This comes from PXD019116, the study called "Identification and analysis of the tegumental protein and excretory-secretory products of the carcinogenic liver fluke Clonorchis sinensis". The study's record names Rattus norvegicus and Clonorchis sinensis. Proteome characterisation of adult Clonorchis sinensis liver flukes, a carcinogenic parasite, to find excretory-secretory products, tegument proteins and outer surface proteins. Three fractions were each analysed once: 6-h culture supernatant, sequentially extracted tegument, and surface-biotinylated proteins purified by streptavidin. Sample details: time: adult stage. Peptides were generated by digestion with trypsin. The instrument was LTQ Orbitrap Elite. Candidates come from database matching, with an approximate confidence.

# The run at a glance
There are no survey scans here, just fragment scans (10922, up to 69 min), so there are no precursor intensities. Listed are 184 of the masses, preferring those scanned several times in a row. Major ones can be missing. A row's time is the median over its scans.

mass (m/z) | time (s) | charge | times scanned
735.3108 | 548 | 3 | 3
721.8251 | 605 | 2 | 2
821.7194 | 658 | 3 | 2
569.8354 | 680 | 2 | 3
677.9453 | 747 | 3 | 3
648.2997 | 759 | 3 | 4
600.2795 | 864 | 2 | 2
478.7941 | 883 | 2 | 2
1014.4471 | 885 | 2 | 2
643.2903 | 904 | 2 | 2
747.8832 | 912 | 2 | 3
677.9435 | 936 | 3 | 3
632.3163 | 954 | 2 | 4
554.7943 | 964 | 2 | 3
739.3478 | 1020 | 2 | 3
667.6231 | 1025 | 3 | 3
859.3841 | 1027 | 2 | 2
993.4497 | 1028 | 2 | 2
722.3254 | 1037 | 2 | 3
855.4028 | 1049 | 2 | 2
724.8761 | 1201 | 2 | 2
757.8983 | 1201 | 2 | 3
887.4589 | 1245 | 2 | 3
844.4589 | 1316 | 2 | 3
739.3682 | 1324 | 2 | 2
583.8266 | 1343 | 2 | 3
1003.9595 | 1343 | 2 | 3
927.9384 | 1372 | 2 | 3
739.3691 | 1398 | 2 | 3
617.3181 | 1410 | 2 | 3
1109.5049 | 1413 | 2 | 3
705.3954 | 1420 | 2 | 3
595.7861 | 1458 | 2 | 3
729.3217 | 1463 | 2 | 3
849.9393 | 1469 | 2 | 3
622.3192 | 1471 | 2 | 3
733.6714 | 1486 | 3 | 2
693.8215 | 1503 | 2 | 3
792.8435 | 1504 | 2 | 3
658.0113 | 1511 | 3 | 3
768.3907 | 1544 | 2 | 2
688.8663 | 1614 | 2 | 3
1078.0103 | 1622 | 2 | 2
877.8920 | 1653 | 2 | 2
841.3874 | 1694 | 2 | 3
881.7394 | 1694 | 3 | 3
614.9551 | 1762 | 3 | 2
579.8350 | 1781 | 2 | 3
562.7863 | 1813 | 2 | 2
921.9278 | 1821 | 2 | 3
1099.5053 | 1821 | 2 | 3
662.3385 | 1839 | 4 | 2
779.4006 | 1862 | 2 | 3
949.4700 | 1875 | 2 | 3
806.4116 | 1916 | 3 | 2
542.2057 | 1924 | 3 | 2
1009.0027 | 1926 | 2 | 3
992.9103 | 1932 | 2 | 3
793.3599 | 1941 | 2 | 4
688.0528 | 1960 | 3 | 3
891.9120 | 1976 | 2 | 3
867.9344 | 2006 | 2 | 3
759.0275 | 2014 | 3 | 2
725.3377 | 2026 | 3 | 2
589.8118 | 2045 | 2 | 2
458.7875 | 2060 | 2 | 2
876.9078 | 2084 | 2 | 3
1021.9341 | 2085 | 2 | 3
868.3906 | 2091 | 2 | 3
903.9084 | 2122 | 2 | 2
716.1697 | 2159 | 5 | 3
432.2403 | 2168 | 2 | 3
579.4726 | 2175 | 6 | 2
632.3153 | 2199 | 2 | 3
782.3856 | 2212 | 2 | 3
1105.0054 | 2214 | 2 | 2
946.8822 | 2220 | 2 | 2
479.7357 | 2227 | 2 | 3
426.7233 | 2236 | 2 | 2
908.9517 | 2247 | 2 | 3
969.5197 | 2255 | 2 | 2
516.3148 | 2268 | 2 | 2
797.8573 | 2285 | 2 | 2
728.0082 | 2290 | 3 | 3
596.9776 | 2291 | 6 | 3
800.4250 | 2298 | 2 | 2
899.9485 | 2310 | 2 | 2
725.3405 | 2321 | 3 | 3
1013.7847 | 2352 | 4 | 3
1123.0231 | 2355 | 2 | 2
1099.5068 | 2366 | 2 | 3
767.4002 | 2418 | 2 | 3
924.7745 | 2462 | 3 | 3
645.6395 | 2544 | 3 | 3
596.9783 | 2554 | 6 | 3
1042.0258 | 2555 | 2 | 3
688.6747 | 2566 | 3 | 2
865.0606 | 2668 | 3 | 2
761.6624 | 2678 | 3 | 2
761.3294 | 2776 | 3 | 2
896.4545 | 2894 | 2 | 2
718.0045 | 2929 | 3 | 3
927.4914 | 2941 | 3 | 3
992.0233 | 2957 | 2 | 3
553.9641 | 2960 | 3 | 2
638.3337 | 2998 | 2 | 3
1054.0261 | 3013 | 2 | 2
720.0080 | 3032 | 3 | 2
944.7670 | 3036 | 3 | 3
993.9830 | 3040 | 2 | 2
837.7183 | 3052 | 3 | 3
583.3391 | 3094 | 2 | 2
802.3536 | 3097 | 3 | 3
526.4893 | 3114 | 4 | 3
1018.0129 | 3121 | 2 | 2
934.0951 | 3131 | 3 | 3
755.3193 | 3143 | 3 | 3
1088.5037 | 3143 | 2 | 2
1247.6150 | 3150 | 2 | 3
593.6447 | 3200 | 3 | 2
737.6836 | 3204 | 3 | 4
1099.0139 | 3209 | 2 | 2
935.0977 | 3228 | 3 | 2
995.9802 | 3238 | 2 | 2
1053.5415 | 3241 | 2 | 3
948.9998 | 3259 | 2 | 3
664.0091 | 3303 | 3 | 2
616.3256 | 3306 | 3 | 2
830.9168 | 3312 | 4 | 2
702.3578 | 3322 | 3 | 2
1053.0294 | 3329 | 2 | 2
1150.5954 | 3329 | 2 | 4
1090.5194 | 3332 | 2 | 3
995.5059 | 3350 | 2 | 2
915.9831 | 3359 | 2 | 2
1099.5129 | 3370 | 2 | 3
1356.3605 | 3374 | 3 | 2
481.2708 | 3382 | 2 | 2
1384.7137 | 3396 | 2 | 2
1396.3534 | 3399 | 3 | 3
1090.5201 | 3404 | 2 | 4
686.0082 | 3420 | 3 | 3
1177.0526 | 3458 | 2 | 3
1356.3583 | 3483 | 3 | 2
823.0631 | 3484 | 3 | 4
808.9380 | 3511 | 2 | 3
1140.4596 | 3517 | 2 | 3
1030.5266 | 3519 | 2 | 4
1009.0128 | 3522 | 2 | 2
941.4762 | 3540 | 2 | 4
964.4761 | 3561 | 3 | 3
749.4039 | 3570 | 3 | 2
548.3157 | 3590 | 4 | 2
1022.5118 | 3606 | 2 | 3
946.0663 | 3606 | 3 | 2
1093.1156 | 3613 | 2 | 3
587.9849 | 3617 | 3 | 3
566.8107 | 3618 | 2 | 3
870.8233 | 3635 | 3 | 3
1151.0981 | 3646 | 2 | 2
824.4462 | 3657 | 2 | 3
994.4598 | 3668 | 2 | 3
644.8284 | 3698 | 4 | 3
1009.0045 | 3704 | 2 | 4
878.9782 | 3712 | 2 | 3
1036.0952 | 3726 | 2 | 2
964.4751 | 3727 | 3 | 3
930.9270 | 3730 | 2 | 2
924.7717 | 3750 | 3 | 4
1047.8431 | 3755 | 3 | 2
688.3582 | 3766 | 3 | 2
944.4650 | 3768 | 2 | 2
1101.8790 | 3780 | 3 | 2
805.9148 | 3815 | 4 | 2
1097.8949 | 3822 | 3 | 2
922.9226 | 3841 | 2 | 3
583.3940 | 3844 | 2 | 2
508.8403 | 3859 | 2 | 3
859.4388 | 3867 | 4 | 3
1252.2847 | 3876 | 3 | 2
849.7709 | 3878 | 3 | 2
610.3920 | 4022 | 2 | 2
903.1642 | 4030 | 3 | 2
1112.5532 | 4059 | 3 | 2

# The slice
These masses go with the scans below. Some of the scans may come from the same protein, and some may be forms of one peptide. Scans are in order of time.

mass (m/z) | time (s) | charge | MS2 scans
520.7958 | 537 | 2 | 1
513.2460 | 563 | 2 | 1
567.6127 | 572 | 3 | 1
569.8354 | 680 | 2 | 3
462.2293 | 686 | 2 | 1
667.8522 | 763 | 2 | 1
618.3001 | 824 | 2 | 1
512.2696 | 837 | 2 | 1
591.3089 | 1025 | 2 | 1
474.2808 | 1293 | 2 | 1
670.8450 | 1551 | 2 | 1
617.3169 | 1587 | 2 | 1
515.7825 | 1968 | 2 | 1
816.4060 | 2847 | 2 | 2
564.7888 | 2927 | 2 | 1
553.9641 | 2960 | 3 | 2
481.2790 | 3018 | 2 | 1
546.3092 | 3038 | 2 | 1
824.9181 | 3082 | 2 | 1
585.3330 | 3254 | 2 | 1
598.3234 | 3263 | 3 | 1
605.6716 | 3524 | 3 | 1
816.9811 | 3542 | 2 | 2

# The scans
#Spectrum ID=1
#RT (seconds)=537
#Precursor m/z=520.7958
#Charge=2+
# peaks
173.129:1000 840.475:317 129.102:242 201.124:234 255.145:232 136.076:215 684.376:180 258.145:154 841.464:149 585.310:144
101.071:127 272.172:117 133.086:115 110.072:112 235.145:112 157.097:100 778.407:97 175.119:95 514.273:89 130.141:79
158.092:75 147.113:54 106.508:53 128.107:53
Leading candidate: TVGVVANQPR 0.99
Labelled peaks:
m/z 175.119: y1+
m/z 272.172: y2+
m/z 514.273: y4+
m/z 585.310: y5+
m/z 684.376: y6+
m/z 840.475: y8+
m/z 201.124: b2+
m/z 258.145: b3+
m/z 158.092: y1-NH3+
m/z 255.145: y2-NH3+
m/z 173.129: a2+
m/z 129.102: int. VG-CO
m/z 157.097: int. VG
m/z 101.071: Imm-Q

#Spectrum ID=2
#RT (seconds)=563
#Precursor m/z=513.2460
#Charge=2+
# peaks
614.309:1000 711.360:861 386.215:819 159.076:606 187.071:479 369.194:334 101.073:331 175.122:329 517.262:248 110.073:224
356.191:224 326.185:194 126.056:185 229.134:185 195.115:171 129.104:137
Leading candidate: DAQPPMPGGR 0.95
Labelled peaks:
m/z 175.122: y1+
m/z 386.215: y4+
m/z 517.262: y5+
m/z 614.309: y6+
m/z 711.360: y7+
m/z 187.071: b2+
m/z 159.076: a2+

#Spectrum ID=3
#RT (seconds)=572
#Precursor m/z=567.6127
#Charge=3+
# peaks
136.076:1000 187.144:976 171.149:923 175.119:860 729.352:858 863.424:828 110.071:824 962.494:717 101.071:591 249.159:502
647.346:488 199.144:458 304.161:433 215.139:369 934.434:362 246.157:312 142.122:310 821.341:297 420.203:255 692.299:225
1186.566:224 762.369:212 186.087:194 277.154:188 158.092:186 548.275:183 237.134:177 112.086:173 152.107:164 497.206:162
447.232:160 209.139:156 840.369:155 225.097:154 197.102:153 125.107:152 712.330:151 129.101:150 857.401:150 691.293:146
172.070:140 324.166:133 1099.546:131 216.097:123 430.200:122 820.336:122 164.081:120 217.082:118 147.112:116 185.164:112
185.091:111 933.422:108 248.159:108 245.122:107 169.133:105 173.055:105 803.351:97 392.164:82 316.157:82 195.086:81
Leading candidate: LTN[+0.9840]GQSHVTDVTNASR 0.85
Labelled peaks:
m/z 175.119: y1+
m/z 447.232: y4+
m/z 548.275: y5+
m/z 647.346: y6+
m/z 762.369: y7+
m/z 863.424: y8+
m/z 962.494: y9+
m/z 1099.546: y10+
m/z 1186.566: y11+
m/z 215.139: b2+
m/z 158.092: y1-NH3+
m/z 245.122: y2-NH3+
m/z 316.157: y3-NH3+
m/z 430.200: y4-NH3+
m/z 187.144: a2+
m/z 324.166: int. SHV
m/z 101.071: Imm-Q
m/z 110.071: Imm-H
m/z 112.086: Imm-R-NH3

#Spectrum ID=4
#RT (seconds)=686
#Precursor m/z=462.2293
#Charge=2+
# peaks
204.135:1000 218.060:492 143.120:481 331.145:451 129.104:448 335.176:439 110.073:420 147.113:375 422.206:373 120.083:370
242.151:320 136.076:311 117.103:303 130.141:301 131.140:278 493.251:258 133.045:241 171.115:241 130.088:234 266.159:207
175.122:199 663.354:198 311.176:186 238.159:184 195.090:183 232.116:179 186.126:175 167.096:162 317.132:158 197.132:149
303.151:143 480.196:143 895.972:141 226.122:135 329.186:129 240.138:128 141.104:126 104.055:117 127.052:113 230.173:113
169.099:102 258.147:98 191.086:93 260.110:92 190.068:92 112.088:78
Leading candidate: VC[+57.0215]GLASMGK at M+1 0.99
Labelled peaks:
m/z 147.113: y1+
m/z 204.135: y2+
m/z 335.176: y3+
m/z 422.206: y4+
m/z 493.251: y5+
m/z 663.354: y7+
m/z 260.110: b2+
m/z 317.132: b3+
m/z 129.104: y1-H2O+
m/z 130.088: y1-NH3+
m/z 186.126: y2-H2O+
m/z 232.116: a2+
m/z 242.151: int. GLA
m/z 329.186: int. GLAS
m/z 331.145: int. C[+57.0215]GL
m/z 104.055: Imm-M
m/z 133.045: Imm-C(cam)

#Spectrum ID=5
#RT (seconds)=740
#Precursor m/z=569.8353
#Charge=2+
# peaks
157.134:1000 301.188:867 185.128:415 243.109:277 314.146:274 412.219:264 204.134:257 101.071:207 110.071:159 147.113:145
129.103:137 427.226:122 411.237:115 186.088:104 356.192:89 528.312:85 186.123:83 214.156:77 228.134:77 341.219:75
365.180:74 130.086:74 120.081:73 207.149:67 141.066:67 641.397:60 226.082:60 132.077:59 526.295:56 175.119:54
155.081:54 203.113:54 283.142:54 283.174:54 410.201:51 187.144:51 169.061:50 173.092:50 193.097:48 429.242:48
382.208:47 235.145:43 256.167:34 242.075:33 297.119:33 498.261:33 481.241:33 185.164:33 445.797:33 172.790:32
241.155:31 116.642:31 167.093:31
Leading candidate: AIANQIVQPGK 0.99
Labelled peaks:
m/z 147.113: y1+
m/z 204.134: y2+
m/z 301.188: y3+
m/z 429.242: y4+
m/z 528.312: y5+
m/z 641.397: y6+
m/z 185.128: b2+
m/z 256.167: b3+
m/z 498.261: b5+
m/z 129.103: y1-H2O+
m/z 130.086: y1-NH3+
m/z 186.123: y2-H2O+
m/z 283.174: y3-H2O+
m/z 411.237: y4-H2O+
m/z 412.219: y4-NH3+
m/z 481.241: b5-NH3+
m/z 157.134: a2+
m/z 155.081: int. PG
m/z 186.088: int. AN
m/z 228.134: int. VQ
m/z 243.109: int. NQ
m/z 283.142: int. QPG
m/z 314.146: int. ANQ
m/z 341.219: int. QIV
m/z 356.192: int. NQI
m/z 382.208: int. VQPG
m/z 427.226: int. IANQ
m/z 101.071: Imm-Q

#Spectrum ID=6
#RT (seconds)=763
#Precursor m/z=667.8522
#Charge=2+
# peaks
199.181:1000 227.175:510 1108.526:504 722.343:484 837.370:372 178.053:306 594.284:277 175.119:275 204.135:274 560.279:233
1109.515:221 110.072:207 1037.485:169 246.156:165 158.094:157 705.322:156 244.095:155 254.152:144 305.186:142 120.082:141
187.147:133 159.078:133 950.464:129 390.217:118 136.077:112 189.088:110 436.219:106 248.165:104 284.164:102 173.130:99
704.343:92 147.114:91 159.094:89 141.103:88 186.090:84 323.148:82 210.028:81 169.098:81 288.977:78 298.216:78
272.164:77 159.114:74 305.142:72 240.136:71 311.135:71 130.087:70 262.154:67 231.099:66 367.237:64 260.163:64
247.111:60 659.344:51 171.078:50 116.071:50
Leading candidate: LIASIDQGTSSSR 0.99
Labelled peaks:
m/z 175.119: y1+
m/z 262.154: y2+
m/z 436.219: y4+
m/z 594.284: y6+
m/z 722.343: y7+
m/z 837.370: y8+
m/z 1037.485: y10+
m/z 1108.526: y11+
m/z 227.175: b2+
m/z 298.216: b3+
m/z 158.094: y1-NH3+
m/z 705.322: y7-NH3+
m/z 367.237: b4-H2O+
m/z 199.181: a2+
m/z 159.078: int. AS
m/z 171.078: int. TS-H2O
m/z 189.088: int. TS
m/z 244.095: int. DQ

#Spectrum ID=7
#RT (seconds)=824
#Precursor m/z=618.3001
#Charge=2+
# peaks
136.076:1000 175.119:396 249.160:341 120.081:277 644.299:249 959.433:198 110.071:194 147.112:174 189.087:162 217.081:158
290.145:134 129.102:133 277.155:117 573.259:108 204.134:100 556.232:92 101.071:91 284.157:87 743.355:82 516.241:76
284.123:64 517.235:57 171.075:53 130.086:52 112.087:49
Leading candidate: YLSEVAGPEDR 0.99
Labelled peaks:
m/z 175.119: y1+
m/z 290.145: y2+
m/z 516.241: y4+
m/z 573.259: y5+
m/z 644.299: y6+
m/z 743.355: y7+
m/z 959.433: y9+
m/z 277.155: b2+
m/z 556.232: y5-NH3+
m/z 249.160: a2+
m/z 189.087: int. SE-CO
m/z 217.081: int. SE
m/z 284.123: int. GPE
m/z 112.087: Imm-R-NH3
m/z 136.076: Imm-Y

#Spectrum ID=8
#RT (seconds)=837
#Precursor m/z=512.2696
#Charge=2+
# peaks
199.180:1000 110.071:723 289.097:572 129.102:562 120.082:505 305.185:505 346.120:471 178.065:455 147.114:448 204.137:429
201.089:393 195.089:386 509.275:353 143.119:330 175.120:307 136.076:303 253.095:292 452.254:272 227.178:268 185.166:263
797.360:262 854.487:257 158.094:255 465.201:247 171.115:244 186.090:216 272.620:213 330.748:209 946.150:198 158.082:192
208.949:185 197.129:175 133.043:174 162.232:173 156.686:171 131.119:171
Leading candidate: LIC[+57.0215]QGFTGK 0.95
Labelled peaks:
m/z 147.114: y1+
m/z 204.137: y2+
m/z 305.185: y3+
m/z 452.254: y4+
m/z 509.275: y5+
m/z 797.360: y7+
m/z 227.178: b2+
m/z 129.102: y1-H2O+
m/z 199.180: a2+
m/z 346.120: int. C[+57.0215]QG
m/z 120.082: Imm-F
m/z 133.043: Imm-C(cam)

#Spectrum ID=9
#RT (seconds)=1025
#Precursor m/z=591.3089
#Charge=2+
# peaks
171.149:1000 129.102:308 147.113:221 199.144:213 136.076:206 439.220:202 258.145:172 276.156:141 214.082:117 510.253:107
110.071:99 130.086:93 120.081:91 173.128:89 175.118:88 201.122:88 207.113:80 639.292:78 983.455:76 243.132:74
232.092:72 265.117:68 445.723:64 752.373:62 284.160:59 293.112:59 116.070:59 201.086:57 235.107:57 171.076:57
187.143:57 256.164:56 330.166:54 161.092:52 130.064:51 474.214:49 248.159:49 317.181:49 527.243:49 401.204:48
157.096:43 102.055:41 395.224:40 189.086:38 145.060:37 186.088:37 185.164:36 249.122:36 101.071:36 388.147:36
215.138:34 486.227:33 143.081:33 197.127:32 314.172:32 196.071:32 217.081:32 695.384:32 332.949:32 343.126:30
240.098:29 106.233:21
Leading candidate: VVGSSLEAYEK 0.99
Labelled peaks:
m/z 147.113: y1+
m/z 276.156: y2+
m/z 439.220: y3+
m/z 510.253: y4+
m/z 639.292: y5+
m/z 752.373: y6+
m/z 983.455: y9+
m/z 199.144: b2+
m/z 256.164: b3+
m/z 129.102: y1-H2O+
m/z 130.086: y1-NH3+
m/z 258.145: y2-H2O+
m/z 171.149: a2+
m/z 145.060: int. GS
m/z 157.096: int. VG
m/z 173.128: int. SL-CO
m/z 201.086: int. EA
m/z 201.122: int. SL
m/z 207.113: int. AY-CO
m/z 214.082: int. GSS-H2O
m/z 215.138: int. LE-CO
m/z 232.092: int. GSS
m/z 235.107: int. AY
m/z 243.132: int. LE
m/z 265.117: int. YE-CO
m/z 293.112: int. YE
m/z 314.172: int. LEA
m/z 330.166: int. SLE
m/z 102.055: Imm-E
m/z 136.076: Imm-Y

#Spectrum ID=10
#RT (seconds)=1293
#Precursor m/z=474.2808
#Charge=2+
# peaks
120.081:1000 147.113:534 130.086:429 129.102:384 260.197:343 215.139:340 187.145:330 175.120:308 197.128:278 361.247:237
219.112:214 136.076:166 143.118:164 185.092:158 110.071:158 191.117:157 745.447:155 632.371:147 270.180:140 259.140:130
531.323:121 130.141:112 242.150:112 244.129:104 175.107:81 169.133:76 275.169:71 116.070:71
Leading candidate: unidentified

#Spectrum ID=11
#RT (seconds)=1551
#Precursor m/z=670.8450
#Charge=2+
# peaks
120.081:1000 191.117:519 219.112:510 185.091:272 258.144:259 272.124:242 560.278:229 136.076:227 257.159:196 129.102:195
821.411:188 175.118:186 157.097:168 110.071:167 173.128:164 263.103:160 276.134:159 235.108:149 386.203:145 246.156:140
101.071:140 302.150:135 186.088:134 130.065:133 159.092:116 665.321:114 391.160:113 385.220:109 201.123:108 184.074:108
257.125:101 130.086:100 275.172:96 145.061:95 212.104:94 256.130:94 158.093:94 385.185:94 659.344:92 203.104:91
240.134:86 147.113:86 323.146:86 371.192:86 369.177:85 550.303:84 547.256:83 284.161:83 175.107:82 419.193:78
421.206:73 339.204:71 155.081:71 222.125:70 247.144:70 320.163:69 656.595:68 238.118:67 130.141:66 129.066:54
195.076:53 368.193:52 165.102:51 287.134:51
Leading candidate: FATTVGVDFQQK 0.99
Labelled peaks:
m/z 147.113: y1+
m/z 275.172: y2+
m/z 550.303: y4+
m/z 665.321: y5+
m/z 821.411: y7+
m/z 219.112: b2+
m/z 320.163: b3+
m/z 421.206: b4+
m/z 129.102: y1-H2O+
m/z 130.086: y1-NH3+
m/z 257.159: y2-H2O+
m/z 258.144: y2-NH3+
m/z 385.220: y3-H2O+
m/z 386.203: y3-NH3+
m/z 302.150: b3-H2O+
m/z 191.117: a2+
m/z 272.124: int. GVD
m/z 371.192: int. VGVD
m/z 391.160: int. DFQ
m/z 419.193: int. GVDF
m/z 101.071: Imm-Q
m/z 120.081: Imm-F

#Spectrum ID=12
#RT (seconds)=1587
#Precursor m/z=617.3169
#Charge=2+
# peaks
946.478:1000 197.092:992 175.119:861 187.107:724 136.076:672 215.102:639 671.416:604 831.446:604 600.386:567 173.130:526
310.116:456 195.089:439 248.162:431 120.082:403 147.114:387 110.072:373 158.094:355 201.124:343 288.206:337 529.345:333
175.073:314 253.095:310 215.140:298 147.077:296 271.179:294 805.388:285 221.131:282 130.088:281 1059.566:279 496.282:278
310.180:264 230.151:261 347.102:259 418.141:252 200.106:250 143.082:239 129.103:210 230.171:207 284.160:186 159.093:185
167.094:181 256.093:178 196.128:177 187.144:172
Leading candidate: SSLDC[+57.0215]AAQILR 0.99
Labelled peaks:
m/z 175.119: y1+
m/z 288.206: y2+
m/z 529.345: y4+
m/z 600.386: y5+
m/z 671.416: y6+
m/z 831.446: y7+
m/z 946.478: y8+
m/z 1059.566: y9+
m/z 175.073: b2+
m/z 158.094: y1-NH3+
m/z 271.179: y2-NH3+
m/z 147.077: a2+
m/z 347.102: int. DC[+57.0215]A
m/z 418.141: int. DC[+57.0215]AA

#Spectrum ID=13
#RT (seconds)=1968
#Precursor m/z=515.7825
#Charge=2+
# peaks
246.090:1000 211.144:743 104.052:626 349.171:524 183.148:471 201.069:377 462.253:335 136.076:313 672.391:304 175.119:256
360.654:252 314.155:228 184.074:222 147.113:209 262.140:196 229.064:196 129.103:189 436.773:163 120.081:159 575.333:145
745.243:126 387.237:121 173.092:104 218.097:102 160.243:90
Leading candidate: MNIPLLSDK 0.99
Labelled peaks:
m/z 147.113: y1+
m/z 262.140: y2+
m/z 349.171: y3+
m/z 462.253: y4+
m/z 575.333: y5+
m/z 672.391: y6+
m/z 246.090: b2+
m/z 129.103: y1-H2O+
m/z 229.064: b2-NH3+
m/z 218.097: a2+
m/z 183.148: int. IP-CO
m/z 211.144: int. IP
m/z 104.052: Imm-M

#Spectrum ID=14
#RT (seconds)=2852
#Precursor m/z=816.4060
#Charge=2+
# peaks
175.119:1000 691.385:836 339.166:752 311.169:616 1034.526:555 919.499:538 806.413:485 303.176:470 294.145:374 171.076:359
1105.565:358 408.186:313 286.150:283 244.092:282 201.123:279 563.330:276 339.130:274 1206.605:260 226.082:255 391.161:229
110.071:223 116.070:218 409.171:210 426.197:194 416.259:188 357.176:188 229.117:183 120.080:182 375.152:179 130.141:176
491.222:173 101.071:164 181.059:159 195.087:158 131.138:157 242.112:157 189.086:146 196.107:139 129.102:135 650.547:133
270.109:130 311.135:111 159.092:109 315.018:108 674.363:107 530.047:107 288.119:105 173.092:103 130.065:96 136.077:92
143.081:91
Leading candidate: [-17.0265]-QNLSTADIDQFLQR 0.99
Labelled peaks:
m/z 175.119: y1+
m/z 303.176: y2+
m/z 416.259: y3+
m/z 563.330: y4+
m/z 691.385: y5+
m/z 806.413: y6+
m/z 919.499: y7+
m/z 1034.526: y8+
m/z 1105.565: y9+
m/z 1206.605: y10+
m/z 226.082: b2+
m/z 339.166: b3+
m/z 426.197: b4+
m/z 286.150: y2-NH3+
m/z 674.363: y5-NH3+
m/z 408.186: b4-H2O+
m/z 409.171: b4-NH3+
m/z 311.169: a3+
m/z 171.076: int. ST-H2O
m/z 173.092: int. TA
m/z 189.086: int. ST
m/z 201.123: int. LS
m/z 229.117: int. DI
m/z 244.092: int. DQ
m/z 270.109: int. TAD-H2O
m/z 288.119: int. TAD
m/z 357.176: int. IDQ
m/z 375.152: int. STAD
m/z 391.161: int. DQF
m/z 101.071: Imm-Q
m/z 120.080: Imm-F

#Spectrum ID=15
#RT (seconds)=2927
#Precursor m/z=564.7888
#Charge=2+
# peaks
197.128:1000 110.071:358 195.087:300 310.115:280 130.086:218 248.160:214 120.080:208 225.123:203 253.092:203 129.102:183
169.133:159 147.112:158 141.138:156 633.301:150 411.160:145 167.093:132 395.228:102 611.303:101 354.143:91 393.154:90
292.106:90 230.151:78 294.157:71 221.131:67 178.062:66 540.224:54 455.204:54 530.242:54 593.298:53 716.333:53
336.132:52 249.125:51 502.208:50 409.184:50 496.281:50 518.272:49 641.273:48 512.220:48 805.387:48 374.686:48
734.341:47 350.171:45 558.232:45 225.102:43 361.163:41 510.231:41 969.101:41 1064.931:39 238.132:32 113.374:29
Leading candidate: unassigned

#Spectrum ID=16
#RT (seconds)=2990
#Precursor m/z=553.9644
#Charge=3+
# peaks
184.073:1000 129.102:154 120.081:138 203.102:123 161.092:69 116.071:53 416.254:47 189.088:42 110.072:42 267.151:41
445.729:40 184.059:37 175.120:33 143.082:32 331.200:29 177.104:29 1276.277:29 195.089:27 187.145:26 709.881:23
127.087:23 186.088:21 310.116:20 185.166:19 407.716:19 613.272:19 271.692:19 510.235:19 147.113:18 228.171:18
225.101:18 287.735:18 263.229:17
Leading candidate: no confident match

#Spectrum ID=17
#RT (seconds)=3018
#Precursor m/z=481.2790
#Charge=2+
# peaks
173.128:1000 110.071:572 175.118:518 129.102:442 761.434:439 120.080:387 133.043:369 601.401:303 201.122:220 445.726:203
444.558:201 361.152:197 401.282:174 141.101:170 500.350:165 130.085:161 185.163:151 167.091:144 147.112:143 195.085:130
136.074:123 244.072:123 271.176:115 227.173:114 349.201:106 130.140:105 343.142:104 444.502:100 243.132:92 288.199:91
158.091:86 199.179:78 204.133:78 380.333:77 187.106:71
Leading candidate: SLC[+57.0215]TVLLR 0.95
Labelled peaks:
m/z 175.118: y1+
m/z 288.199: y2+
m/z 401.282: y3+
m/z 500.350: y4+
m/z 601.401: y5+
m/z 761.434: y6+
m/z 201.122: b2+
m/z 361.152: b3+
m/z 158.091: y1-NH3+
m/z 271.176: y2-NH3+
m/z 343.142: b3-H2O+
m/z 173.128: a2+
m/z 199.179: int. LL-CO
m/z 227.173: int. LL
m/z 133.043: Imm-C(cam)

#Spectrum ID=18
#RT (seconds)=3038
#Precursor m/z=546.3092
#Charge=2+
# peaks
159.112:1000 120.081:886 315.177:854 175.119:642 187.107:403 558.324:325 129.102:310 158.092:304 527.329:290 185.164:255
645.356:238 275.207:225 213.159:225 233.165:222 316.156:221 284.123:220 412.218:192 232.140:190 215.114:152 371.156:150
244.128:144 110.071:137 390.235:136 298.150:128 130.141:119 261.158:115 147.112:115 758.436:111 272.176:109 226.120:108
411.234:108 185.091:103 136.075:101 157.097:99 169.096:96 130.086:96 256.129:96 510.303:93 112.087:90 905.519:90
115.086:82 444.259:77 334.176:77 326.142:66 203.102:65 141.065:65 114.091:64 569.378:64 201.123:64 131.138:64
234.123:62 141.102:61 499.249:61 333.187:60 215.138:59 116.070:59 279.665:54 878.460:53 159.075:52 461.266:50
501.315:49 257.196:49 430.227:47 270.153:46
Leading candidate: SVFLSPADKK 0.99
Labelled peaks:
m/z 147.112: y1+
m/z 275.207: y2+
m/z 390.235: y3+
m/z 461.266: y4+
m/z 558.324: y5+
m/z 279.665: y5++
m/z 645.356: y6+
m/z 758.436: y7+
m/z 187.107: b2+
m/z 334.176: b3+
m/z 129.102: y1-H2O+
m/z 130.086: y1-NH3+
m/z 257.196: y2-H2O+
m/z 169.096: b2-H2O+
m/z 159.112: a2+
m/z 256.129: int. SPA
m/z 284.123: int. PAD
m/z 371.156: int. SPAD
m/z 412.218: int. PADK
m/z 120.081: Imm-F

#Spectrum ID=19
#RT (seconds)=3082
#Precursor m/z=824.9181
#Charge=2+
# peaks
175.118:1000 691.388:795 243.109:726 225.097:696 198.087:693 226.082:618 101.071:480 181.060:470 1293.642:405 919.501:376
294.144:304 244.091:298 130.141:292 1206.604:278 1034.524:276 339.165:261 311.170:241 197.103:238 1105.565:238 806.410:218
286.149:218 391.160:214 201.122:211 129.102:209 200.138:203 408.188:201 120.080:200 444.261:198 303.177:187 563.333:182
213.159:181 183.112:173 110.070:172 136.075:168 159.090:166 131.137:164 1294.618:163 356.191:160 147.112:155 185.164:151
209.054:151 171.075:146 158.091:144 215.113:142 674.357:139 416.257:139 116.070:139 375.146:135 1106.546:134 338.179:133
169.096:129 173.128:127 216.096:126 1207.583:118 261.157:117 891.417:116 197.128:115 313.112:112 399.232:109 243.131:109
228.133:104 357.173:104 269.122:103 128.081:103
Compared with scan 14, this peptide measures about 17.02 Da heavier. The peaks in common include scan 14's y3+, y4+, y5+, y6+, y7+, y8+, y9+ and y10+. Moved by the same mass: scan 14's b2+ to 243.109, b3+ to 356.191.
Leading candidate: QNLSTADIDQFLQR 0.99
Labelled peaks:
m/z 175.118: y1+
m/z 303.177: y2+
m/z 416.257: y3+
m/z 563.333: y4+
m/z 691.388: y5+
m/z 806.410: y6+
m/z 919.501: y7+
m/z 1034.524: y8+
m/z 1105.565: y9+
m/z 1206.604: y10+
m/z 1293.642: y11+
m/z 243.109: b2+
m/z 356.191: b3+
m/z 158.091: y1-NH3+
m/z 286.149: y2-NH3+
m/z 399.232: y3-NH3+
m/z 674.357: y5-NH3+
m/z 225.097: b2-H2O+
m/z 226.082: b2-NH3+
m/z 338.179: b3-H2O+
m/z 339.165: b3-NH3+
m/z 101.071: a1+
m/z 215.113: a2+
m/z 173.128: int. LS-CO
m/z 183.112: int. LS-H2O
m/z 200.138: int. NL-CO
m/z 201.122: int. LS
m/z 216.096: int. DQ-CO
m/z 228.133: int. NL
m/z 244.091: int. DQ
m/z 261.157: int. FL
m/z 357.173: int. IDQ
m/z 391.160: int. DQF
m/z 120.080: Imm-F

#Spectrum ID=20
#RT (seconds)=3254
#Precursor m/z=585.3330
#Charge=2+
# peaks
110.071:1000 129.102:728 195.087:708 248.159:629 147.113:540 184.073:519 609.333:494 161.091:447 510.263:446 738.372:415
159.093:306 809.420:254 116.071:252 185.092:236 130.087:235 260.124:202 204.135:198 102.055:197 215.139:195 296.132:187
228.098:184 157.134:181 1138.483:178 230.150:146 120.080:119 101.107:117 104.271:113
Leading candidate: HGTTLVEAITK 0.99
Labelled peaks:
m/z 147.113: y1+
m/z 248.159: y2+
m/z 195.087: b2+
m/z 296.132: b3+
m/z 510.263: b5+
m/z 609.333: b6+
m/z 738.372: b7+
m/z 809.420: b8+
m/z 129.102: y1-H2O+
m/z 130.087: y1-NH3+
m/z 230.150: y2-H2O+
m/z 215.139: int. TL
m/z 260.124: int. GTT
m/z 101.107: Imm-K
m/z 102.055: Imm-E
m/z 110.071: Imm-H

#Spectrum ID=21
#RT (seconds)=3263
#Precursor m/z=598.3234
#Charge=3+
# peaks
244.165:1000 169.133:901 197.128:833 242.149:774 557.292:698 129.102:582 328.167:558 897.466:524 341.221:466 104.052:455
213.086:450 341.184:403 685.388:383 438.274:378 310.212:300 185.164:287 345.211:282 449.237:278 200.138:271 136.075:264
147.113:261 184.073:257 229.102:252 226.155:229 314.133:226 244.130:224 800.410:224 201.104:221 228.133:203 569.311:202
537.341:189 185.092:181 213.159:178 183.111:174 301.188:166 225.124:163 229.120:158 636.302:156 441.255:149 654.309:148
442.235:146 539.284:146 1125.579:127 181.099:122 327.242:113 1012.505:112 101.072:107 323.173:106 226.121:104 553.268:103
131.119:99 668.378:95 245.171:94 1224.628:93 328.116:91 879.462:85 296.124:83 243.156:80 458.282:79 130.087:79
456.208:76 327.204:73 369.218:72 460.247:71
Leading candidate: MPVLQVIDPDKPDTPK 0.99
Labelled peaks:
m/z 147.113: y1+
m/z 244.165: y2+
m/z 345.211: y3+
m/z 557.292: y5+
m/z 685.388: y6+
m/z 800.410: y7+
m/z 897.466: y8+
m/z 449.237: y8++
m/z 1012.505: y9+
m/z 1125.579: y10+
m/z 229.102: b2+
m/z 328.167: b3+
m/z 441.255: b4+
m/z 569.311: b5+
m/z 668.378: b6+
m/z 129.102: y1-H2O+
m/z 130.087: y1-NH3+
m/z 226.155: y2-H2O+
m/z 327.204: y3-H2O+
m/z 442.235: y4-H2O+
m/z 539.284: y5-H2O+
m/z 879.462: b8-NH3+
m/z 201.104: a2+
m/z 296.124: int. PDT-H2O
m/z 310.212: int. PVL
m/z 314.133: int. PDT
m/z 328.116: int. DPD
m/z 341.184: int. PDK
m/z 341.221: int. VLQ
m/z 438.274: int. PVLQ
m/z 456.208: int. DPDK
m/z 537.341: int. PVLQV
m/z 654.309: int. PDKPDT
m/z 101.072: Imm-Q
m/z 104.052: Imm-M

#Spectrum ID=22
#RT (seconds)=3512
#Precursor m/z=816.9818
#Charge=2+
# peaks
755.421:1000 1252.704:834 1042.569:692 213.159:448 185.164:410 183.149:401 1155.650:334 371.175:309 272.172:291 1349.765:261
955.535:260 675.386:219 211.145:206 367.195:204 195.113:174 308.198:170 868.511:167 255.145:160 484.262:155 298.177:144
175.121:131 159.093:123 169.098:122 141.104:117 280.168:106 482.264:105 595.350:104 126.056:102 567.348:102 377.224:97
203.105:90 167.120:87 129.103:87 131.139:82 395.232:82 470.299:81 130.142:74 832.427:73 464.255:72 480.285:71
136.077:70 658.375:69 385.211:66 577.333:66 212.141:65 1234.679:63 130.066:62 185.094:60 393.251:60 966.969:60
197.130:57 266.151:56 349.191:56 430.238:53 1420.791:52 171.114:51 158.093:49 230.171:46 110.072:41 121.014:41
Leading candidate: VLAPPLSSLPIC[+57.0215]IPR 0.99
Labelled peaks:
m/z 175.121: y1+
m/z 272.172: y2+
m/z 658.375: y5+
m/z 755.421: y6+
m/z 868.511: y7+
m/z 955.535: y8+
m/z 1042.569: y9+
m/z 1155.650: y10+
m/z 1252.704: y11+
m/z 1349.765: y12+
m/z 675.386: y12++
m/z 1420.791: y13+
m/z 213.159: b2+
m/z 158.093: y1-NH3+
m/z 255.145: y2-NH3+
m/z 1234.679: y11-H2O+
m/z 185.164: a2+
m/z 141.104: int. AP-CO
m/z 169.098: int. AP
m/z 183.149: int. PL-CO
m/z 195.113: int. PP
m/z 211.145: int. PL
m/z 266.151: int. APP
m/z 298.177: int. PLS
m/z 308.198: int. PPL
m/z 371.175: int. PIC[+57.0215]

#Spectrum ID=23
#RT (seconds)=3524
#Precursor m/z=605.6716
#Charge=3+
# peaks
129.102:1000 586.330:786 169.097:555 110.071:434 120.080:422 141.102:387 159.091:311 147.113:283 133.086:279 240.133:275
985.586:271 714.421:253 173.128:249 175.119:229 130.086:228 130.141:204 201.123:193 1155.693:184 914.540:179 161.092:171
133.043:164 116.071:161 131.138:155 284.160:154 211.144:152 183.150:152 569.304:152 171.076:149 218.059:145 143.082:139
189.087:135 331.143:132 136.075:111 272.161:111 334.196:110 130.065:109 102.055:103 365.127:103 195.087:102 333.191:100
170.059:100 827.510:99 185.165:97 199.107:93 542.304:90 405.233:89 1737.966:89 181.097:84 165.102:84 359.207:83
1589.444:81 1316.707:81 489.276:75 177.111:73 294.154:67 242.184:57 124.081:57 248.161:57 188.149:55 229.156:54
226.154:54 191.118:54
Leading candidate: IPAAFC[+57.0215]GLASLKPTVNR 0.99
Labelled peaks:
m/z 175.119: y1+
m/z 489.276: y4+
m/z 586.330: y5+
m/z 714.421: y6+
m/z 827.510: y7+
m/z 914.540: y8+
m/z 985.586: y9+
m/z 1155.693: y11+
m/z 211.144: b2+
m/z 569.304: y5-NH3+
m/z 183.150: a2+
m/z 240.133: int. PAA
m/z 272.161: int. LAS
m/z 331.143: int. C[+57.0215]GL
m/z 365.127: int. FC[+57.0215]G
m/z 120.080: Imm-F
m/z 133.043: Imm-C(cam)

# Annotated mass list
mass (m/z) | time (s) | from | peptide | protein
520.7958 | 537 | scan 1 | TVGVVANQPR | Propionyl-CoA carboxylase beta chain, mitochondrial (A0A419PGG0)
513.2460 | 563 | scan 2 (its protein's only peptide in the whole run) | DAQPPMPGGR | PPMP II antigen Cs3 (E9KZF3) (rests on one peptide)
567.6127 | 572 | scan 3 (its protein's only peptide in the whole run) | LTN[+0.9840]GQSHVTDVTNASR | Probable glycerol kinase (H2KSG0) (rests on one peptide)
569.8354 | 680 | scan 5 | AIANQIVQPGK | Fructose-bisphosphate aldolase (A0A8T1MDJ1)
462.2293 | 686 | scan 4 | VC[+57.0215]GLASMGK at M+1 | Fructose-bisphosphate aldolase (A0A8T1MDJ1)
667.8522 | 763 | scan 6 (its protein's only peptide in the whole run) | LIASIDQGTSSSR | Probable glycerol kinase (H2KSG0) (rests on one peptide)
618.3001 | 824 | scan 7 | YLSEVAGPEDR | Tyrosine 3-monooxygenase/tryptophan 5-monooxygenase activation protein (H2KNF5)
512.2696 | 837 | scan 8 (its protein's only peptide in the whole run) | LIC[+57.0215]QGFTGK | Succinate--CoA ligase [ADP/GDP-forming] subunit alpha, mitochondrial (G7Y935) (rests on one peptide)
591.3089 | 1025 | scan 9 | VVGSSLEAYEK | Tyrosine 3-monooxygenase/tryptophan 5-monooxygenase activation protein (H2KNF5)
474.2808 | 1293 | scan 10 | no label | -
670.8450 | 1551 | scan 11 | FATTVGVDFQQK | Ras- protein Rab-27B (A0A8T1LWY0)
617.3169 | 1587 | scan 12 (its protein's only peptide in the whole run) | SSLDC[+57.0215]AAQILR | Solute carrier family 25 (Mitochondrial adenine nucleotide translocator) member 4/5/6/31 (G7YXC3) (rests on one peptide)
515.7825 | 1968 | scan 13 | MNIPLLSDK | Thioredoxin peroxidase (H2KUZ0)
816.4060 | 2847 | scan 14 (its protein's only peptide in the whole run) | [-17.0265]-QNLSTADIDQFLQR | Tegument antigen (A0A8T1MJ17) (rests on one peptide)
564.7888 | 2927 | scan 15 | no label | -
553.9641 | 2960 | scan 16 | no label | -
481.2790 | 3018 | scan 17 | SLC[+57.0215]TVLLR | Ras- protein Rab-27B (A0A8T1LWY0)
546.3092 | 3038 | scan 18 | SVFLSPADKK | Prostaglandin-H2 D-isomerase (H2KVT7)
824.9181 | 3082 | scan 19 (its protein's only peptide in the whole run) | QNLSTADIDQFLQR | Tegument antigen (A0A8T1MJ17) (rests on one peptide)
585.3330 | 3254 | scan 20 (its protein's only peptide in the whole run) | HGTTLVEAITK | Annexin A7 (H2KPM6) (rests on one peptide)
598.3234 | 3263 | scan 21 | MPVLQVIDPDKPDTPK | Prostaglandin-H2 D-isomerase (H2KVT7)
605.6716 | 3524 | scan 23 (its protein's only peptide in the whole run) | IPAAFC[+57.0215]GLASLKPTVNR | Fatty-acid amide hydrolase 1 (G7YK67) (rests on one peptide)
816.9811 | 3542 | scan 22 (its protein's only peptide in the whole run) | VLAPPLSSLPIC[+57.0215]IPR | mGST (rests on one peptide)

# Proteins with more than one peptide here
- Scans 3 and 6: 2 peptides of Probable glycerol kinase (CLF_109226, H2KSG0). These scans cover residues 4-16 and 179-194 of its 601 residues.
- Scans 4 and 5: 2 peptides of Fructose-bisphosphate aldolase (CSKR_113606, A0A8T1MDJ1). These scans cover residues 17-27 and 333-341 of its 362 residues.
- Scans 7 and 9: 2 peptides of Tyrosine 3-monooxygenase/tryptophan 5-monooxygenase activation protein (CLF_100013, H2KNF5). These scans cover residues 141-151 and 154-164 of its 309 residues.
- Scans 11 and 17: 2 peptides of Ras- protein Rab-27B (CSKR_102463, A0A8T1LWY0). These scans cover residues 55-66 and 100-107 of its 232 residues.
- Scans 18 and 21: 2 peptides of Prostaglandin-H2 D-isomerase (CLF_113114, H2KVT7). These scans cover residues 53-68 and 113-122 of its 213 residues.